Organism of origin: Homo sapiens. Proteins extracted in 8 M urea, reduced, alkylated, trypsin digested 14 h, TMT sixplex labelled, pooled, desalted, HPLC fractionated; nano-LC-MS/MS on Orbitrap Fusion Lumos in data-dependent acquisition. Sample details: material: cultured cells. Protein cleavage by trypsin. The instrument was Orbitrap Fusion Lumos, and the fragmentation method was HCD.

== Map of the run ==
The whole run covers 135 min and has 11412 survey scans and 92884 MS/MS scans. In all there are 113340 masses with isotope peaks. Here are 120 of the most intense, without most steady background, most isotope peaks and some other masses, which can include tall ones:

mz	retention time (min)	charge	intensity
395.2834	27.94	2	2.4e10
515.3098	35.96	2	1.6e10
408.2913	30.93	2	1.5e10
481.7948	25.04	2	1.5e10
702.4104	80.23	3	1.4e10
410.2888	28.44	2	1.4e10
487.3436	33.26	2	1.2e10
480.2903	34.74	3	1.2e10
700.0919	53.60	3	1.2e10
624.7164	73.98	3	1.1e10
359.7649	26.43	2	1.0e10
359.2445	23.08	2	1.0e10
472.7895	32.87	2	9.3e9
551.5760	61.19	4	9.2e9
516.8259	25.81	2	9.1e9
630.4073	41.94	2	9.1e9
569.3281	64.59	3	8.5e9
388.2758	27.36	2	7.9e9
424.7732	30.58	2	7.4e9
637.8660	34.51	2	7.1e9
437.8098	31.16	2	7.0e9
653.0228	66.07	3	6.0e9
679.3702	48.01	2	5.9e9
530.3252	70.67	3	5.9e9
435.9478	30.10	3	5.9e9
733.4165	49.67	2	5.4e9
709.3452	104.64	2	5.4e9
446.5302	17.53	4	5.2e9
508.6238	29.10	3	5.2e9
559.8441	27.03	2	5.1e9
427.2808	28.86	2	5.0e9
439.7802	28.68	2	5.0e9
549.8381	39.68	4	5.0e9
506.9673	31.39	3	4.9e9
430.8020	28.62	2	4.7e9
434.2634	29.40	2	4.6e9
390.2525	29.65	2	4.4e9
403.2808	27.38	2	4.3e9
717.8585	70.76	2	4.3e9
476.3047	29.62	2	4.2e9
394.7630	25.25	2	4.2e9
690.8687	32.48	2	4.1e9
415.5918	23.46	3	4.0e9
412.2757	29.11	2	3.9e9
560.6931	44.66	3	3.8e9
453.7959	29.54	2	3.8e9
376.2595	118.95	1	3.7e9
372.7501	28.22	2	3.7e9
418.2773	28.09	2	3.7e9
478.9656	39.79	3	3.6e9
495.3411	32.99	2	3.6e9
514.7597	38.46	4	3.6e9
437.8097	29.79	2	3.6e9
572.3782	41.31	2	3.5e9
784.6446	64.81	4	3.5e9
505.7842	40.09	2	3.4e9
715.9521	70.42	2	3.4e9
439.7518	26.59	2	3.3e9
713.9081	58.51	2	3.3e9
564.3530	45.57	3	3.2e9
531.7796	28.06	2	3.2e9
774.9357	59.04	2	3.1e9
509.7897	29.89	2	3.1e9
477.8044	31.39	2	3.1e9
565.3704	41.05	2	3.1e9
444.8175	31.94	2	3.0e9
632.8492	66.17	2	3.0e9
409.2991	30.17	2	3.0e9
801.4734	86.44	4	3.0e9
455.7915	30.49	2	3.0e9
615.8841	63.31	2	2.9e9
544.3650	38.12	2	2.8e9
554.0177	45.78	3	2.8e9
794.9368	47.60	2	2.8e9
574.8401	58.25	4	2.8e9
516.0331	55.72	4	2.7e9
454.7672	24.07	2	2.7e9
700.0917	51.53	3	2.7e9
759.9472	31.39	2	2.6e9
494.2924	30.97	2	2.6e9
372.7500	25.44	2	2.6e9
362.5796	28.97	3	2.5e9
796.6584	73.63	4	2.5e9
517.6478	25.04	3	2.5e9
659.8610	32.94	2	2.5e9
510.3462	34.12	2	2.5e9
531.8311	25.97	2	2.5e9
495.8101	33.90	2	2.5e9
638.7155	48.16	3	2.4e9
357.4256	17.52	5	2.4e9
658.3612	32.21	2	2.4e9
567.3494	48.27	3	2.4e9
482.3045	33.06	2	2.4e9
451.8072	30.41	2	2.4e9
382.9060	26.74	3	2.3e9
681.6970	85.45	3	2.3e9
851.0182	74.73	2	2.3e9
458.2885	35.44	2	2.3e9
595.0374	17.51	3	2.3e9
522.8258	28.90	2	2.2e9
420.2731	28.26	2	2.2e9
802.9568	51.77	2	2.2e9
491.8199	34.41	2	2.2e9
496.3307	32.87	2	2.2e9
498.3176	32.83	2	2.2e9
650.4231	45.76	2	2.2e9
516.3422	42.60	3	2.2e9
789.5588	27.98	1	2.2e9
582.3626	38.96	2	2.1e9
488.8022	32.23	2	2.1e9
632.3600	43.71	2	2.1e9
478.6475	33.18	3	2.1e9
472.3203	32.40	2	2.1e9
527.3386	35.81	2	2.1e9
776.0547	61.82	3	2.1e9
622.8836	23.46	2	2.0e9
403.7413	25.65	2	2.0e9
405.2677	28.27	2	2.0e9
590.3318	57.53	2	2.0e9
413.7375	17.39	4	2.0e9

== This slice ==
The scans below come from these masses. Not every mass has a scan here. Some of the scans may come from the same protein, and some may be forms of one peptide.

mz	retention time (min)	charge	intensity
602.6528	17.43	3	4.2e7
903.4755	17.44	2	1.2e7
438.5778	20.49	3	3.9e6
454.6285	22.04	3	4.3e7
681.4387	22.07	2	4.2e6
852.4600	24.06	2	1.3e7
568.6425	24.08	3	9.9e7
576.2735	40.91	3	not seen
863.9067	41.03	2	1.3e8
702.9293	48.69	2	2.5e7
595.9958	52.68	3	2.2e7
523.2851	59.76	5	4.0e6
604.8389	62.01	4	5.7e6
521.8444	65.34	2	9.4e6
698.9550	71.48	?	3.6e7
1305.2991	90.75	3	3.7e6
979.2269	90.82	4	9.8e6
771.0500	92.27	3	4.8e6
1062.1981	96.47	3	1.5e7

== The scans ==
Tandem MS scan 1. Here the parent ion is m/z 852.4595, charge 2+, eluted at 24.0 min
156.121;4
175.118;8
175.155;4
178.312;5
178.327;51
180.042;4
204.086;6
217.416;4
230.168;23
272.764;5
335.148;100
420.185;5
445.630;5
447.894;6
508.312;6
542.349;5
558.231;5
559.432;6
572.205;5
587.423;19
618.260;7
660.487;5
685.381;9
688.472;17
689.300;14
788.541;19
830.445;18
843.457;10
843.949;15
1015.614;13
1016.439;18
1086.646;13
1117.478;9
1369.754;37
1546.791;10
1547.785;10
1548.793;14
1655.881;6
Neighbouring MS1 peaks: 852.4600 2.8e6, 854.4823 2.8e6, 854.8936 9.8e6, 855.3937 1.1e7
Labelled peaks: y1 175.118 | y2 335.148 | y5 618.260 | y6 689.300 | y9 1016.439 | y10 1117.478 | b1 587.423 | b2 688.472 | b5 1015.614 | b5^2 508.312 | b6 1086.646 | b9 1369.754 | b9^2 685.381 | a1 559.432 | a2 660.487 | parent-H2O^2 843.457 | parent-NH3^2 843.949 | intact tag 230.168
Assignment: [TMT6plex]-K[TMT6plex]TPTEAPADC[Carbamidomethyl]R
Conf.: firm
Lower-ranked matches: none in contention

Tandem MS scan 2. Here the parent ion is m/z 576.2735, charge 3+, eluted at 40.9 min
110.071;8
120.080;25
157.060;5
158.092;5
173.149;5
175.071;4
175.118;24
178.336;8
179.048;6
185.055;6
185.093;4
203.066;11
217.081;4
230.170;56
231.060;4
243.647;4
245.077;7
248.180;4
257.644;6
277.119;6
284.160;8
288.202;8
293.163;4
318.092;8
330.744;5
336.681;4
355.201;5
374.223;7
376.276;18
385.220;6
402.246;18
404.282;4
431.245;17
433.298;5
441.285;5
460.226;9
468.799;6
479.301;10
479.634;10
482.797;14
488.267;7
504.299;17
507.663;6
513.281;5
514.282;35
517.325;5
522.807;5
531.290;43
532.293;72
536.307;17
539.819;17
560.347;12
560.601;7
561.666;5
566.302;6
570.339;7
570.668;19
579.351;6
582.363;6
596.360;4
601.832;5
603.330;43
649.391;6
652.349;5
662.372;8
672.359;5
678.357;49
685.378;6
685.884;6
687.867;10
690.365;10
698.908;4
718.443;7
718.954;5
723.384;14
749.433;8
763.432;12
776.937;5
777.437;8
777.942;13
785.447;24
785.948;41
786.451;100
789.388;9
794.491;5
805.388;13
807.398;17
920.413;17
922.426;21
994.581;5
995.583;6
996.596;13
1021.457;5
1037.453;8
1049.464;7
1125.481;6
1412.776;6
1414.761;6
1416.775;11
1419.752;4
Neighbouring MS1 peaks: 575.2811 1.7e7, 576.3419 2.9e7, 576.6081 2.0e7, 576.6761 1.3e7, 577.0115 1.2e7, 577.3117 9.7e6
Labelled peaks: y1 175.118 | y2 288.202 | y3 402.246 | y4 531.290 | y5 678.357 | y6 807.398 | y7 922.426 | y8 1037.453 | b2 374.223 | b3 431.245 | b4 532.293 | b5 603.330 | b6 690.365 | b7 805.388 | b8 920.413 | b9 1049.464 | y1-NH3 158.092 | y3-NH3 385.220 | y4-H2O 513.281 | y6-H2O 789.388 | b4-H2O 514.282 | a4 504.299 | a6 662.372 | a9 1021.457 | internal SDD 318.092 | imm F 120.080 | intact tag 230.170
Assignment: [TMT6plex]-GSGTASDDEFENLR
Conf.: firm
Lower-ranked matches: none in contention

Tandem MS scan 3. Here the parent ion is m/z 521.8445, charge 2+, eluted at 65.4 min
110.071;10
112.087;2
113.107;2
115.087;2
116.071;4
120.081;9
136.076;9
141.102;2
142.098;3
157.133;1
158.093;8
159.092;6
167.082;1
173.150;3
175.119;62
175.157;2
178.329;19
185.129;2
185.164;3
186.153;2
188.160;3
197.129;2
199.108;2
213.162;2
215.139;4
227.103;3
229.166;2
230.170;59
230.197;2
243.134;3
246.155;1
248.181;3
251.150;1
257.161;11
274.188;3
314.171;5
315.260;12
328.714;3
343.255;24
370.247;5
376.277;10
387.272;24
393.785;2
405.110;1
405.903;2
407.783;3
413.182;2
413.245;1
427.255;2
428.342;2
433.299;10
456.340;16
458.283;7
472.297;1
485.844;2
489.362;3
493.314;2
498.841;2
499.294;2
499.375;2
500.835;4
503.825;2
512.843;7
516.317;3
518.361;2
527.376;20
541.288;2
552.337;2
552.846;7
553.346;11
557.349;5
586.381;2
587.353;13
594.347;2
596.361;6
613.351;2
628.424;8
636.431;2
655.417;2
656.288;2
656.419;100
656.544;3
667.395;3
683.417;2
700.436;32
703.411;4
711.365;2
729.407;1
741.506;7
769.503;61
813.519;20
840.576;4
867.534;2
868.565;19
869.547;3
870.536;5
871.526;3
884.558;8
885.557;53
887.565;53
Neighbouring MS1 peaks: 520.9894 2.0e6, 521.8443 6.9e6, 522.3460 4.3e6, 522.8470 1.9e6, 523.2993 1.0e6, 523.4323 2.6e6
Labelled peaks: y1 175.119 | y2 274.188 | y3 387.272 | y4 516.317 | y5 587.353 | y6 700.436 | b1 343.255 | b2 456.340 | b3 527.376 | b4 656.419 | b5 769.503 | b6 868.565 | y1-NH3 158.093 | y2-NH3 257.161 | y3-NH3 370.247 | y4-NH3 499.294 | a1 315.260 | a2 428.342 | a4 628.424 | a5 741.506 | a6 840.576 | parent-H2O^2 512.843 | internal LA-CO 157.133 | internal LA 185.129 | internal LV-CO 185.164 | internal LV 213.162 | internal EL-CO 215.139 | internal EL 243.134 | internal LAE 314.171 | internal LAEL 427.255 | imm R-NH3 112.087 | intact tag 230.170
Assignment: [TMT6plex]-LLAELVR
Conf.: firm
Lower-ranked matches: none in contention

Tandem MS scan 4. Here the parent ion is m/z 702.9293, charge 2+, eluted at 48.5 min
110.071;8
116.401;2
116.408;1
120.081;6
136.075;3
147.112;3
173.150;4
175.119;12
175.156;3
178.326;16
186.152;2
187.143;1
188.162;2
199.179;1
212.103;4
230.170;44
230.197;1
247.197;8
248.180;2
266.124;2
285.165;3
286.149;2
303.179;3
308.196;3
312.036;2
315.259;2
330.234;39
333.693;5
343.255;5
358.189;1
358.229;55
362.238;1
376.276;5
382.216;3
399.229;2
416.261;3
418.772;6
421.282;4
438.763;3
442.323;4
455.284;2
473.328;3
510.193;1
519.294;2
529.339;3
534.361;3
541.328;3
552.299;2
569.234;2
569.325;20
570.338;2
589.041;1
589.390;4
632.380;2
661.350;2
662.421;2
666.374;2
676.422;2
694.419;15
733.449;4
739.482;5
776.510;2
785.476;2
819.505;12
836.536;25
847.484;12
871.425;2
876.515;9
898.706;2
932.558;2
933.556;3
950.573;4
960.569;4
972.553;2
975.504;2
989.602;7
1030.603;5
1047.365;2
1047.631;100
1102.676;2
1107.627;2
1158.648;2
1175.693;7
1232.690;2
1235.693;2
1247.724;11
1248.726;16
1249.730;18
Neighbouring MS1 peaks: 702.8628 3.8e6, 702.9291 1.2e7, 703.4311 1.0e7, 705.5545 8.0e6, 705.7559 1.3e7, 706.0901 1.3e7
Labelled peaks: y1 175.119 | y2 303.179 | y3 416.261 | y4 529.339 | y6 739.482 | y7 836.536 | y7^2 418.772 | y8 950.573 | y9 1047.631 | b1 358.229 | b2 455.284 | b3 569.325 | b4 666.374 | b6 876.515 | b7 989.602 | b8 1102.676 | y2-H2O 285.165 | y2-NH3 286.149 | y7-NH3 819.505 | y8-NH3 933.556 | y9-NH3 1030.603 | b3-NH3 552.299 | a1 330.234 | a3 541.328 | parent-NH3^2 694.419 | internal PN 212.103 | internal PPL 308.196 | internal PPLI 421.282 | internal PNPPL 519.294 | internal PPLIL 534.361 | internal PNPPLI 632.380 | internal PPLILQ 662.421 | intact tag 230.170
Assignment: [TMT6plex]-QPNPPLILQR
Conf.: firm
Lower-ranked matches: none in contention

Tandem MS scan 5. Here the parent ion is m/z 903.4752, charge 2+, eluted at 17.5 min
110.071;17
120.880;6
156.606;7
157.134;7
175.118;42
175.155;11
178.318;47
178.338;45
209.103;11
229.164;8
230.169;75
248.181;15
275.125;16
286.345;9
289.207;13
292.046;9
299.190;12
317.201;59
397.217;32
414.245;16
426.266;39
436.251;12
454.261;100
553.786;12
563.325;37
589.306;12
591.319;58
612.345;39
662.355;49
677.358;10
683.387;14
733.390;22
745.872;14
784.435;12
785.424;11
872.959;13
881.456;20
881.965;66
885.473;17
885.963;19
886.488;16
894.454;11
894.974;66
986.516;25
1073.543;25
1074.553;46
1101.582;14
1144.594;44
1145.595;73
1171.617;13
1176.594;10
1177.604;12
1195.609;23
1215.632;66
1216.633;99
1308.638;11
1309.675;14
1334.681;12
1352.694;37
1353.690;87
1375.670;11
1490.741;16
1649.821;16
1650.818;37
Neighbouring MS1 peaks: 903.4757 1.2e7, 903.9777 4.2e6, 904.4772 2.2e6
Labelled peaks: y1 175.118 | y4 414.245 | y6 612.345 | y7 683.387 | y8 784.435 | y9 885.473 | y10 986.516 | y11 1073.543 | y12 1144.594 | y13 1215.632 | y14 1352.694 | b1 317.201 | b2 454.261 | b3 591.319 | b4 662.355 | b5 733.390 | y4-NH3 397.217 | y14-H2O 1334.681 | b2-H2O 436.251 | b10-H2O 1176.594 | a1 289.207 | a2 426.266 | a3 563.325 | parent-NH3^2 894.974 | internal HA 209.103 | internal HH 275.125 | imm H 110.071 | intact tag 230.169 | b10-H2O M+1 1177.604
Assignment: [TMT6plex]-SHHAASTTTAPTPAAR
Conf.: firm
Lower-ranked matches: none in contention

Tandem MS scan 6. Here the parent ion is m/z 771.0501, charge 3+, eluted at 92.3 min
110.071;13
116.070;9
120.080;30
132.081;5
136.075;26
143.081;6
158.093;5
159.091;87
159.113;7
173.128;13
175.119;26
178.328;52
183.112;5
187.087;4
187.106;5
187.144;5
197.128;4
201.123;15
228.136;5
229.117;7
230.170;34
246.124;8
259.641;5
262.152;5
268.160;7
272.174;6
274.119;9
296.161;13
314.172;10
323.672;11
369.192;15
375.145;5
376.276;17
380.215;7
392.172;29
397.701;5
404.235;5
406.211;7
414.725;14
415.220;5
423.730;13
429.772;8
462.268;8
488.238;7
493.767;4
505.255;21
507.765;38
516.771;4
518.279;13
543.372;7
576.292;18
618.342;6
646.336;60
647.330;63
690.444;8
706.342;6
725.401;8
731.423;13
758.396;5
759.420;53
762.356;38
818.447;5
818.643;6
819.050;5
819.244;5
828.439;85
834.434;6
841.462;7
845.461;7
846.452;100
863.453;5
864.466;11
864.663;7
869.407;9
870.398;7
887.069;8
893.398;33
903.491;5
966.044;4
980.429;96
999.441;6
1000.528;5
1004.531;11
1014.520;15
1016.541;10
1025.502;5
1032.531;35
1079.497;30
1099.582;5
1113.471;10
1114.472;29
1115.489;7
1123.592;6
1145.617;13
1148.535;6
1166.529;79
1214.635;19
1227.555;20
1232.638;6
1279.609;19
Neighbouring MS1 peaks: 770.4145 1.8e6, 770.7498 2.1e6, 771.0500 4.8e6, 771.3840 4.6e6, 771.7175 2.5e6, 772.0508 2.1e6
Labelled peaks: y1 175.119 | y3 392.172 | y4 505.255 | y5 576.292 | y6 647.330 | y7 762.356 | y8 893.398 | y9 980.429 | y10 1079.497 | y11 1166.529 | y12 1279.609 | b2 404.235 | b3 518.279 | b4 646.336 | b5 759.420 | b6 846.452 | b7 1032.531 | b8 1145.617 | b9 1232.638 | y1-NH3 158.093 | y3-NH3 375.145 | b6-H2O 828.439 | b7-H2O 1014.520 | b9-H2O 1214.635 | a4 618.342 | a5 731.423 | a7 1004.531 | internal AA 143.081 | internal SV-CO 159.113 | internal LS-CO 173.128 | internal LS-H2O 183.112 | internal SV 187.106 | internal LS 201.123 | internal SW-CO 246.124 | internal SW 274.119 | imm W 159.091 | intact tag 230.170
Assignment: [TMT6plex]-SSNQLSWLSVSMDAALGC[Carbamidomethyl]R
Conf.: firm
Lower-ranked matches: none in contention

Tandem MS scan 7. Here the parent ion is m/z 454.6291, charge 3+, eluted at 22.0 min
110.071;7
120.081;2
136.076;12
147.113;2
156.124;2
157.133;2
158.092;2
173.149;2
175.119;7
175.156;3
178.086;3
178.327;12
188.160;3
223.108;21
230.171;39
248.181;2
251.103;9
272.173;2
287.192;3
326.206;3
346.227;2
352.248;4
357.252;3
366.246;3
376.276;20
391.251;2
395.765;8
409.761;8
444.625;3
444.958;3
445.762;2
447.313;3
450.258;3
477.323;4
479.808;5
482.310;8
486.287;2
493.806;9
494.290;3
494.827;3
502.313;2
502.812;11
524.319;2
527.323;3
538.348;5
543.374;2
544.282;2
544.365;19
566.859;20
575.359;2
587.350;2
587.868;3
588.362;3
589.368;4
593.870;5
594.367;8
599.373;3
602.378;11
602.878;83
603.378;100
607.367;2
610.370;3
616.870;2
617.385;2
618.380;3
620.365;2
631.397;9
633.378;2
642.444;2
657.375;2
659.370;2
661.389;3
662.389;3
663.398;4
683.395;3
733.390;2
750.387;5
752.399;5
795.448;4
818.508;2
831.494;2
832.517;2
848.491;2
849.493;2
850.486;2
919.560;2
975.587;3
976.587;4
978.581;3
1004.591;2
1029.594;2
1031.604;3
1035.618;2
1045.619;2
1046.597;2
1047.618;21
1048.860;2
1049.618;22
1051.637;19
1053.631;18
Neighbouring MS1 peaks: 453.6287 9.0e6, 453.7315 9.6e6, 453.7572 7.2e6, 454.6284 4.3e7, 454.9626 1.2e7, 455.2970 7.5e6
Labelled peaks: y1 376.276 | y2 447.313 | y3 544.365 | y4 631.397 | y5^2 494.827 | y6^2 538.348 | b1 287.192 | b3^2 366.246 | b4 818.508 | b4^2 409.761 | b6^2 493.806 | a2 346.227 | intact tag 230.171
Assignment: [TMT6plex]-GSK[TMT6plex]SPAK[TMT6plex]
Conf.: good
Lower-ranked matches: none in contention

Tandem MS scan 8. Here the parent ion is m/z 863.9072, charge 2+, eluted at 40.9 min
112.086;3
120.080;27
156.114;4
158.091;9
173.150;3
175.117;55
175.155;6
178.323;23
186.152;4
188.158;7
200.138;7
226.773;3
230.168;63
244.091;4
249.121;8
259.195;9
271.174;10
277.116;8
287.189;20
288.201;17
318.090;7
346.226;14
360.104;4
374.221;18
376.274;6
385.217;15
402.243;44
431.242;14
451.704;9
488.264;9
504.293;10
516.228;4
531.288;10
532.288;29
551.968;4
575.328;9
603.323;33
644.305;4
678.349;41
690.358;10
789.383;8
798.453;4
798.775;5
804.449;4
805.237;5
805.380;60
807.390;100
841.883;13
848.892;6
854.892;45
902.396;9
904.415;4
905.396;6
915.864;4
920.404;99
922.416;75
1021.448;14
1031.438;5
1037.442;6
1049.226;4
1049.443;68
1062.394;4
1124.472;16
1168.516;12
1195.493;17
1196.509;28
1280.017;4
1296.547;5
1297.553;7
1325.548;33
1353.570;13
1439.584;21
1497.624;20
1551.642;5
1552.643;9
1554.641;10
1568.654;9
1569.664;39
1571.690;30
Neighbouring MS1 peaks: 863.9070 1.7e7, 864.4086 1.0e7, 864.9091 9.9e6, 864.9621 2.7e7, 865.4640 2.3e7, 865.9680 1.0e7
The same neutral mass as scan 2, in a different charge state and at about the same time. Shared peaks include scan 2's y1, y2, y3, y4, y5, y6, y7 and y8.
Labelled peaks: y1 175.117 | y2 288.201 | y3 402.243 | y4 531.288 | y5 678.349 | y6 807.390 | y7 922.416 | y8 1037.442 | y9 1124.472 | y10 1195.493 | y11 1296.547 | y12 1353.570 | b1 287.189 | b2 374.221 | b3 431.242 | b4 532.288 | b5 603.323 | b6 690.358 | b7 805.380 | b8 920.404 | b9 1049.443 | b10 1196.509 | b11 1325.548 | b12 1439.584 | y1-NH3 158.091 | y2-NH3 271.174 | y3-NH3 385.217 | y6-H2O 789.383 | y7-H2O 904.415 | y7-NH3 905.396 | b8-H2O 902.396 | b9-H2O 1031.438 | a1 259.195 | a2 346.226 | a4 504.293 | a5 575.328 | a9 1021.448 | a10 1168.516 | a11 1297.553 | parent-H2O^2 854.892 | internal EN 244.091 | internal EF-CO 249.121 | internal EF 277.116 | internal SDD 318.090 | imm R-NH3 112.086 | imm F 120.080 | intact tag 230.168
Assignment: [TMT6plex]-GSGTASDDEFENLR
Conf.: firm
Lower-ranked matches: none in contention

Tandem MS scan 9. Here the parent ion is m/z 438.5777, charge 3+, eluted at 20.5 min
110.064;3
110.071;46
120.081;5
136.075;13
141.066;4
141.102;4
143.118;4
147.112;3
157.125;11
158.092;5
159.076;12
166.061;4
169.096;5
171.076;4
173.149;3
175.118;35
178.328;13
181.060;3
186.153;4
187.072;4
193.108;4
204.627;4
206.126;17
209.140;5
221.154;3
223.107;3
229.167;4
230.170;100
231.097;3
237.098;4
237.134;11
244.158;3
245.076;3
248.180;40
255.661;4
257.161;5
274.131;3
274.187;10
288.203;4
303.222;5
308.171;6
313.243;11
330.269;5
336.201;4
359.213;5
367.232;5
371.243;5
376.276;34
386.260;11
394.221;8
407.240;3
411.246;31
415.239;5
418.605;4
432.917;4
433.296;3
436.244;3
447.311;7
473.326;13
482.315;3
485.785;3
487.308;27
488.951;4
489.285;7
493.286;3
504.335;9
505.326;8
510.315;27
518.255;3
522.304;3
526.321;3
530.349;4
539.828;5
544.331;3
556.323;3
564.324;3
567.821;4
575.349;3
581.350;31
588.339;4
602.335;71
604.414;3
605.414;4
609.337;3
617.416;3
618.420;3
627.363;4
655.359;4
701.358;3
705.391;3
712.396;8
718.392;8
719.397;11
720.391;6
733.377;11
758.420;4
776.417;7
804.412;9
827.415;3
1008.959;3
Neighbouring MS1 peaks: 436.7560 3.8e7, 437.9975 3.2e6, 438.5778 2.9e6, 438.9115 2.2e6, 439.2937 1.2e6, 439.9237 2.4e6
Labelled peaks: y1 175.118 | y2 274.187 | y3 411.246 | y3^2 206.126 | y4 510.315 | y4^2 255.661 | y5 581.350 | y6 712.396 | y7 827.415 | b2 487.308 | b2^2 244.158 | b3 602.335 | b4 733.377 | b5 804.412 | y1-NH3 158.092 | y2-NH3 257.161 | y3-NH3 394.221 | y4-NH3 493.286 | y5-NH3 564.324 | a1 330.269 | a5 776.417 | internal AVH 308.171 | internal VHV 336.201 | internal AVHV 407.240 | imm H 110.071 | intact tag 230.170
Assignment: K[TMT6plex]EDMAVHVR
Conf.: good
Lower-ranked matches: none in contention

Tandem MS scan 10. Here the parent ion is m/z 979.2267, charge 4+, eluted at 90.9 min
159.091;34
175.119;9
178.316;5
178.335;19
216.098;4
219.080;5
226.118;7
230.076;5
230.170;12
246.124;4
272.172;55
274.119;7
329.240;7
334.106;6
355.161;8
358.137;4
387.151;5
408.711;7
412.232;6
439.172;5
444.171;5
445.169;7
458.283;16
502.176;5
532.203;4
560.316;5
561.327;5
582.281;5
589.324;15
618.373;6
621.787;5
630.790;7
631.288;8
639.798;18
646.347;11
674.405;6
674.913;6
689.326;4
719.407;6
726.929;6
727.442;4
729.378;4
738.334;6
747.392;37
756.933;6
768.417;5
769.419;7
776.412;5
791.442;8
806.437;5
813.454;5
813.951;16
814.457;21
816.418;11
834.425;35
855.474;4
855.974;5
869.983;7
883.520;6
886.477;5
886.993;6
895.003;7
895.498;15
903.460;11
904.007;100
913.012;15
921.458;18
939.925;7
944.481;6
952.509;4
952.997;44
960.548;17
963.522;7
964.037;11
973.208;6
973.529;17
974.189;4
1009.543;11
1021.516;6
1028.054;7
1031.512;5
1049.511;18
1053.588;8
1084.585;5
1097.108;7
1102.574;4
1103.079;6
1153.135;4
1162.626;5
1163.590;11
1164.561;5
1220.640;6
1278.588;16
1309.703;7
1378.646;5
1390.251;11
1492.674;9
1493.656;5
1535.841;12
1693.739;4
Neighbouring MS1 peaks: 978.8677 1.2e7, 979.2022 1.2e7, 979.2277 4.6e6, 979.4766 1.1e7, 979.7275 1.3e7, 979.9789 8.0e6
Labelled peaks: y1 175.119 | y2 272.172 | y3 439.172 | y14^2 952.997 | y15^2 1009.543 | y16^2 1102.574 | b1 329.240 | b2 458.283 | b3 589.324 | b4 646.347 | b5 747.392 | b6 834.425 | b7 921.458 | b8 1049.511 | b10 1278.588 | b12 1492.674 | y4-H3PO4 412.232 | y11-H3PO4^2 726.929 | y13-H3PO4^2 855.474 | y14-H3PO4^2 904.007 | y14-NH3^2 944.481 | y15-H3PO4^2 960.548 | y16-H3PO4^2 1053.588 | y17-H3PO4^2 1097.108 | y18-H3PO4^2 1162.626 | b5-H2O 729.378 | b6-H2O 816.418 | b8-H2O 1031.512 | b14-NH3 1693.739 | a3 561.327 | a8 1021.516 | internal SQ 216.098 | internal MS 219.080 | internal PQ 226.118 | internal ND 230.076 | internal SW-CO 246.124 | internal SW 274.119 | internal DMS 334.106 | internal PQE 355.161 | internal QND 358.137 | internal NDVD 444.171 | internal SQND 445.169 | imm W 159.091 | intact tag 230.170 | y13-H3PO4^2 M+1 855.974 | y16^2 M+1 1103.079
Assignment: [TMT6plex]-VEMGTSSQNDVDMSWIPQETLNQINK[TMT6plex]AS[Phospho]PR
Conf.: firm
Lower-ranked matches: none in contention

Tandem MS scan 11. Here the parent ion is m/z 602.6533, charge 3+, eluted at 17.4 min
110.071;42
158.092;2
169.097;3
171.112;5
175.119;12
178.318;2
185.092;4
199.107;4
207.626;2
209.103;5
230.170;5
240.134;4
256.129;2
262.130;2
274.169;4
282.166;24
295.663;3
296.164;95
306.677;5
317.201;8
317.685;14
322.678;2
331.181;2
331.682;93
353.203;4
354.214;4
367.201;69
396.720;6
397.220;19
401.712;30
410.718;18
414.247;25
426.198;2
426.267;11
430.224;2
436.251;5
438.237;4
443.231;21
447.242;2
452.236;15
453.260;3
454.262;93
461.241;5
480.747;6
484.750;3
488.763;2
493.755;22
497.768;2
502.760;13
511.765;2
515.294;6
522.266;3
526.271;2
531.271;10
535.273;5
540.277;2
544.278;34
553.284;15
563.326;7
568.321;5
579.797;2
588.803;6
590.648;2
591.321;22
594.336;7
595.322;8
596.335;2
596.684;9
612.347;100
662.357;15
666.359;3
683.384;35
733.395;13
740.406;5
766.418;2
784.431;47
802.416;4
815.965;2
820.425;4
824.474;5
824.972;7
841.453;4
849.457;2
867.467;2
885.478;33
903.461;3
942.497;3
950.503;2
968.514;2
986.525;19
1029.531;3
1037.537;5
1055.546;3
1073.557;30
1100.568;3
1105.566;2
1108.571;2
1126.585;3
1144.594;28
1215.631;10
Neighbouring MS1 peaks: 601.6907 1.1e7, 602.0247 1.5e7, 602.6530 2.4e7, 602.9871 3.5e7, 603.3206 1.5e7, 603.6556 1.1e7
The same neutral mass as scan 5, at another charge and at about the same time. The peaks in common include that scan's y6, y7, y8, y9, y10, y11, y12 and y13.
Labelled peaks: y1 175.119 | y4 414.247 | y4^2 207.626 | y5 515.294 | y6 612.347 | y6^2 306.677 | y7 683.384 | y8 784.431 | y9 885.478 | y10 986.525 | y11 1073.557 | y12 1144.594 | y13 1215.631 | b1 317.201 | b2 454.262 | b3 591.321 | b3^2 296.164 | b4 662.357 | b4^2 331.682 | b5 733.395 | b5^2 367.201 | b6 820.425 | b6^2 410.718 | b7^2 461.241 | b8^2 511.765 | y1-NH3 158.092 | y4-NH3 397.220 | y6-H2O 594.336 | y6-NH3 595.322 | y7-NH3 666.359 | y8-H2O 766.418 | y9-H2O 867.467 | y10-H2O 968.514 | y11-H2O 1055.546 | y12-H2O 1126.585 | b2-H2O 436.251 | b4-H2O^2 322.678 | b6-H2O 802.416 | b6-H2O^2 401.712 | b7-H2O 903.461 | b7-H2O^2 452.236 | b8-H2O^2 502.760 | b9-H2O 1105.566 | b9-H2O^2 553.284 | b10-H2O^2 588.803 | a2 426.267 | a3 563.326 | internal AP 169.097 | internal PT-CO 171.112 | internal PT 199.107 | internal HA 209.103 | internal PAA 240.134 | internal PTPAA 438.237 | imm H 110.071 | intact tag 230.170
Assignment: [TMT6plex]-SHHAASTTTAPTPAAR
Conf.: firm
Lower-ranked matches: none in contention

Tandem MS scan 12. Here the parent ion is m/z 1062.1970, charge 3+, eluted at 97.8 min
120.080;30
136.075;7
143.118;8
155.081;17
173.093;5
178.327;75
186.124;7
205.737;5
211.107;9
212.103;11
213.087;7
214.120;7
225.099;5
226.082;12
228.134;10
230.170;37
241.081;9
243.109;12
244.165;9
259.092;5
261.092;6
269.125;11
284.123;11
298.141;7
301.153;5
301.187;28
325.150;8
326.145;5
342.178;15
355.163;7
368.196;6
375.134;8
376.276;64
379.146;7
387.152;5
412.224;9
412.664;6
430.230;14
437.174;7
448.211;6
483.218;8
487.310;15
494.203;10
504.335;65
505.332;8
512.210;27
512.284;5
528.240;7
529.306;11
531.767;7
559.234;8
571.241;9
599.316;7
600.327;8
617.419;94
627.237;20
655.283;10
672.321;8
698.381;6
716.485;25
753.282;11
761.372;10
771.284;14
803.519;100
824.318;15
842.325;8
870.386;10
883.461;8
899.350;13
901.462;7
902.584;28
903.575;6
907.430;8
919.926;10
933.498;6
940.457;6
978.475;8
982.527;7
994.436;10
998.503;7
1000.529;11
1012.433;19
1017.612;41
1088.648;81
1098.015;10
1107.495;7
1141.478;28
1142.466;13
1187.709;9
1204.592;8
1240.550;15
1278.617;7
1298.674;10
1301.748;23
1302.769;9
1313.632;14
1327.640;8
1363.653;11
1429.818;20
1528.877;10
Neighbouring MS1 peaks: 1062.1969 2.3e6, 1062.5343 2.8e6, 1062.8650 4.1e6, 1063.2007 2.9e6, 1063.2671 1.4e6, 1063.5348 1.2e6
Labelled peaks: y1 376.276 | y2 504.335 | y3 617.419 | y4 716.485 | y5 803.519 | y6 902.584 | y7 1017.612 | y8 1088.648 | y9 1187.709 | y10 1301.748 | y11 1429.818 | y12 1528.877 | b2 259.092 | y2-NH3 487.310 | b2-H2O 241.081 | internal PGG 212.103 | internal PGGG 269.125 | internal EPG 284.123 | internal PGGGG 326.145 | internal VQN 342.178 | intact tag 230.170
Assignment: [Acetyl]-SEPGGGGGEDGSAGLEVSAVQNVADVSVLQK[TMT6plex]
Conf.: good
Lower-ranked matches: none in contention

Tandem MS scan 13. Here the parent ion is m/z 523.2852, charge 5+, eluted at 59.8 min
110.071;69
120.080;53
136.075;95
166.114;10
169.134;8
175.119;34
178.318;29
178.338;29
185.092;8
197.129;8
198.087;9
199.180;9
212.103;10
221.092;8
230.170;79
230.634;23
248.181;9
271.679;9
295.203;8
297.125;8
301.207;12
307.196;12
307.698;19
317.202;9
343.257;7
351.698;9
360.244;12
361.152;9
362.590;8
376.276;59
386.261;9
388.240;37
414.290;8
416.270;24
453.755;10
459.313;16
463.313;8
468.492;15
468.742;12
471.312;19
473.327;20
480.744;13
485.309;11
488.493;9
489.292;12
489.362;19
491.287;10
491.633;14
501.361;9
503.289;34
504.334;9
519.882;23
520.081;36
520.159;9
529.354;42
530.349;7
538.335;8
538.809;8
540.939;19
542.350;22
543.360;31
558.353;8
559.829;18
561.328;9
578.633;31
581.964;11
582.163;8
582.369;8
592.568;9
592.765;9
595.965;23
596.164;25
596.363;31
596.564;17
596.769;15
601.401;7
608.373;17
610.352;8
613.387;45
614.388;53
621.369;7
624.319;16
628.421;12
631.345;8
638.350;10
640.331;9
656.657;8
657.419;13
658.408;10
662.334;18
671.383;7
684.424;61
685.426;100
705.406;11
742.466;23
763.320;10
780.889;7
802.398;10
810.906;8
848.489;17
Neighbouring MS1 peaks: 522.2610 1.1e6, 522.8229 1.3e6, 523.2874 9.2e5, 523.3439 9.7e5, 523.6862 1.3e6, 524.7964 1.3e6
Labelled peaks: y1 175.119 | y2^2 166.114 | y3^2 230.634 | y5^2 351.698 | y7^2 480.744 | y12^2 810.906 | y12^3 540.939 | y13^3 578.633 | y14^3 624.319 | y15^3 662.334 | b2 416.270 | b3 529.354 | b4 628.421 | b5 742.466 | b8^2 561.328 | y12-NH3^2 802.398 | a3 501.361 | parent-NH3^5 519.882 | internal LEFL 503.289 | imm H 110.071 | imm F 120.080 | intact tag 230.170 | parent-NH3^5 M+1 520.081
Assignment: [TMT6plex]-VSIVNHLEFLRDEELEERR
Conf.: firm
Lower-ranked matches: none in contention

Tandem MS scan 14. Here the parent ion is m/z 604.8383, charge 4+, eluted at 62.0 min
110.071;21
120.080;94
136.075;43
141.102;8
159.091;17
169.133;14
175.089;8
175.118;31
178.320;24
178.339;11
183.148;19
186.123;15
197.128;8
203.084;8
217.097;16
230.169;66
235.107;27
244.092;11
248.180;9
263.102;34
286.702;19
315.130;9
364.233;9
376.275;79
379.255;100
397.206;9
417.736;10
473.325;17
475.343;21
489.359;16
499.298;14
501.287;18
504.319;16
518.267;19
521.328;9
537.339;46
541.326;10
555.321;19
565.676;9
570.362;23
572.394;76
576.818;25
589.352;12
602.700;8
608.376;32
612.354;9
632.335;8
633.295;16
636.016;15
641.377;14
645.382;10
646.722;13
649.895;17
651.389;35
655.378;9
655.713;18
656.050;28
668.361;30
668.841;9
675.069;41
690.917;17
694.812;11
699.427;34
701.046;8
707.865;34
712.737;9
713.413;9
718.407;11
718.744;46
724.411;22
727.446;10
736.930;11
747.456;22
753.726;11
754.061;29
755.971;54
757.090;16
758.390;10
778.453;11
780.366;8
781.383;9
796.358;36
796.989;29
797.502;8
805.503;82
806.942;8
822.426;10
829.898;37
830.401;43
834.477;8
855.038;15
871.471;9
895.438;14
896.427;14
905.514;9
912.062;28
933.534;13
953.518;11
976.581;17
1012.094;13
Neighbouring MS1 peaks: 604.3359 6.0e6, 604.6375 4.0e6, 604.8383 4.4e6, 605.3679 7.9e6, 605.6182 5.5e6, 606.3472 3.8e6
Labelled peaks: y1 175.118 | y5 499.298 | y10^2 649.895 | y11^2 699.427 | y12^2 755.971 | y12^3 504.319 | y13^2 805.503 | y13^3 537.339 | y14^2 855.038 | y14^3 570.362 | y15^2 912.062 | y15^3 608.376 | y16^2 976.581 | y16^3 651.389 | y17^2 1012.094 | y17^3 675.069 | y18^3 718.744 | y19^3 757.090 | b2 263.102 | y10-NH3^2 641.377 | y11-NH3^2 690.917 | y12-NH3^2 747.456 | y13-NH3^2 796.989 | a2 235.107 | internal AEN 315.130 | imm F 120.080 | intact tag 230.169
Assignment: FDMAENVVIVASQK[TMT6plex]RPLGGR
Conf.: firm
Lower-ranked matches: none in contention

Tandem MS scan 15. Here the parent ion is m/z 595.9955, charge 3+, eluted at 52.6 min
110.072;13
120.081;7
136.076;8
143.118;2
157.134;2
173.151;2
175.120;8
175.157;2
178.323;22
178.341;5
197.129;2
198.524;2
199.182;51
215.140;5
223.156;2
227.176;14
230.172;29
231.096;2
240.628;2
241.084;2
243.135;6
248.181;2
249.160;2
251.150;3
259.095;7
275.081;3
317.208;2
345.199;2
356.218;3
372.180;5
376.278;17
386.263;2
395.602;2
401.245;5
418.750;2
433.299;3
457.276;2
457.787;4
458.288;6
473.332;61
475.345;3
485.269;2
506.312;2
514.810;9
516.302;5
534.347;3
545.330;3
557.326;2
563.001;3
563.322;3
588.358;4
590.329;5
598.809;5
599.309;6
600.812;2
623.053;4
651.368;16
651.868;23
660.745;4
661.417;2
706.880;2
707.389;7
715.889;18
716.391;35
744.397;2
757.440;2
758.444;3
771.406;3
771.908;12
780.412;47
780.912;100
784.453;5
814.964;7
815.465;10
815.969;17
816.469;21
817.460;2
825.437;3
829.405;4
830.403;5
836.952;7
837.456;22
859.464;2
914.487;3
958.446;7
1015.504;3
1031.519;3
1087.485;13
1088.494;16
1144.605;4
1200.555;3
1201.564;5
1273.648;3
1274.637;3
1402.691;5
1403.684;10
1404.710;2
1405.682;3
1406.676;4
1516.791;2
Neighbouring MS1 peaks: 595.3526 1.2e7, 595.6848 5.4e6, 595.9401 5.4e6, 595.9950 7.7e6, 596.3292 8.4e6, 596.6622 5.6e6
Labelled peaks: y1 376.278 | y2 473.332 | y3 588.358 | y5^2 401.245 | y6^2 457.787 | y7^2 514.810 | y9^2 651.368 | y10^2 715.889 | y11^2 780.412 | y12^2 836.952 | b2 227.176 | b3 356.218 | b4 485.269 | y5-NH3 784.453 | y10-H2O^2 706.880 | y11-H2O^2 771.406 | a2 199.182 | parent-NH3^3 590.329 | internal LEE 372.180 | intact tag 230.172 | y9^2 M+1 651.868
Assignment: LLEEIC[Carbamidomethyl]NLGRDPK[TMT6plex]
Conf.: firm
Lower-ranked matches: none in contention

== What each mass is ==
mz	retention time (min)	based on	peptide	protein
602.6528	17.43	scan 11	[TMT6plex]-SHHAASTTTAPTPAAR	HUWE1
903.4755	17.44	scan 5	[TMT6plex]-SHHAASTTTAPTPAAR	HUWE1
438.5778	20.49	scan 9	K[TMT6plex]EDMAVHVR	HUWE1
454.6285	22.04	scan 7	[TMT6plex]-GSK[TMT6plex]SPAK[TMT6plex]	HUWE1
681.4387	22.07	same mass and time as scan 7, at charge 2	[TMT6plex]-GSK[TMT6plex]SPAK[TMT6plex]	HUWE1
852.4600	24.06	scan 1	[TMT6plex]-K[TMT6plex]TPTEAPADC[Carbamidomethyl]R	HUWE1
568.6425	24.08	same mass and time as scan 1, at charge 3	[TMT6plex]-K[TMT6plex]TPTEAPADC[Carbamidomethyl]R	HUWE1
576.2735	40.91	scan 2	[TMT6plex]-GSGTASDDEFENLR	HUWE1
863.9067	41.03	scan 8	[TMT6plex]-GSGTASDDEFENLR	HUWE1
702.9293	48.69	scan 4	[TMT6plex]-QPNPPLILQR	HUWE1
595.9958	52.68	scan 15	LLEEIC[Carbamidomethyl]NLGRDPK[TMT6plex]	HUWE1
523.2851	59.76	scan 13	[TMT6plex]-VSIVNHLEFLRDEELEERR	HUWE1
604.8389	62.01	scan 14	FDMAENVVIVASQK[TMT6plex]RPLGGR	HUWE1
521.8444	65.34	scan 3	[TMT6plex]-LLAELVR	HUWE1 (or a close relative)
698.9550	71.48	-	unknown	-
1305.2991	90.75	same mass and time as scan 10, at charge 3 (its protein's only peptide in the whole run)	[TMT6plex]-VEMGTSSQNDVDMSWIPQETLNQINK[TMT6plex]AS[Phospho]PR	SSR1 (rests on one peptide)
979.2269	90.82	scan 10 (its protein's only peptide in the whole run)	[TMT6plex]-VEMGTSSQNDVDMSWIPQETLNQINK[TMT6plex]AS[Phospho]PR	SSR1 (rests on one peptide)
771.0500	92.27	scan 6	[TMT6plex]-SSNQLSWLSVSMDAALGC[Carbamidomethyl]R	HUWE1
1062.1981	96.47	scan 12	[Acetyl]-SEPGGGGGEDGSAGLEVSAVQNVADVSVLQK[TMT6plex]	DYNC1H1

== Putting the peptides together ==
- Scans 1, 2, 3, 4, 5, 6, 7, 8, 9, 11, 13, 14 and 15: 11 peptides of E3 ubiquitin-protein ligase HUWE1 (HUWE1, Q7Z6Z7). These scans cover residues 10-20, 684-696, 1084-1099, 1902-1915, 2074-2080, 2570-2579, 2672-2690, 3279-3297, 3552-3558, 3684-3703 and 4014-4022 of its 4374 residues. 1 of the peptides could also come from a close relative.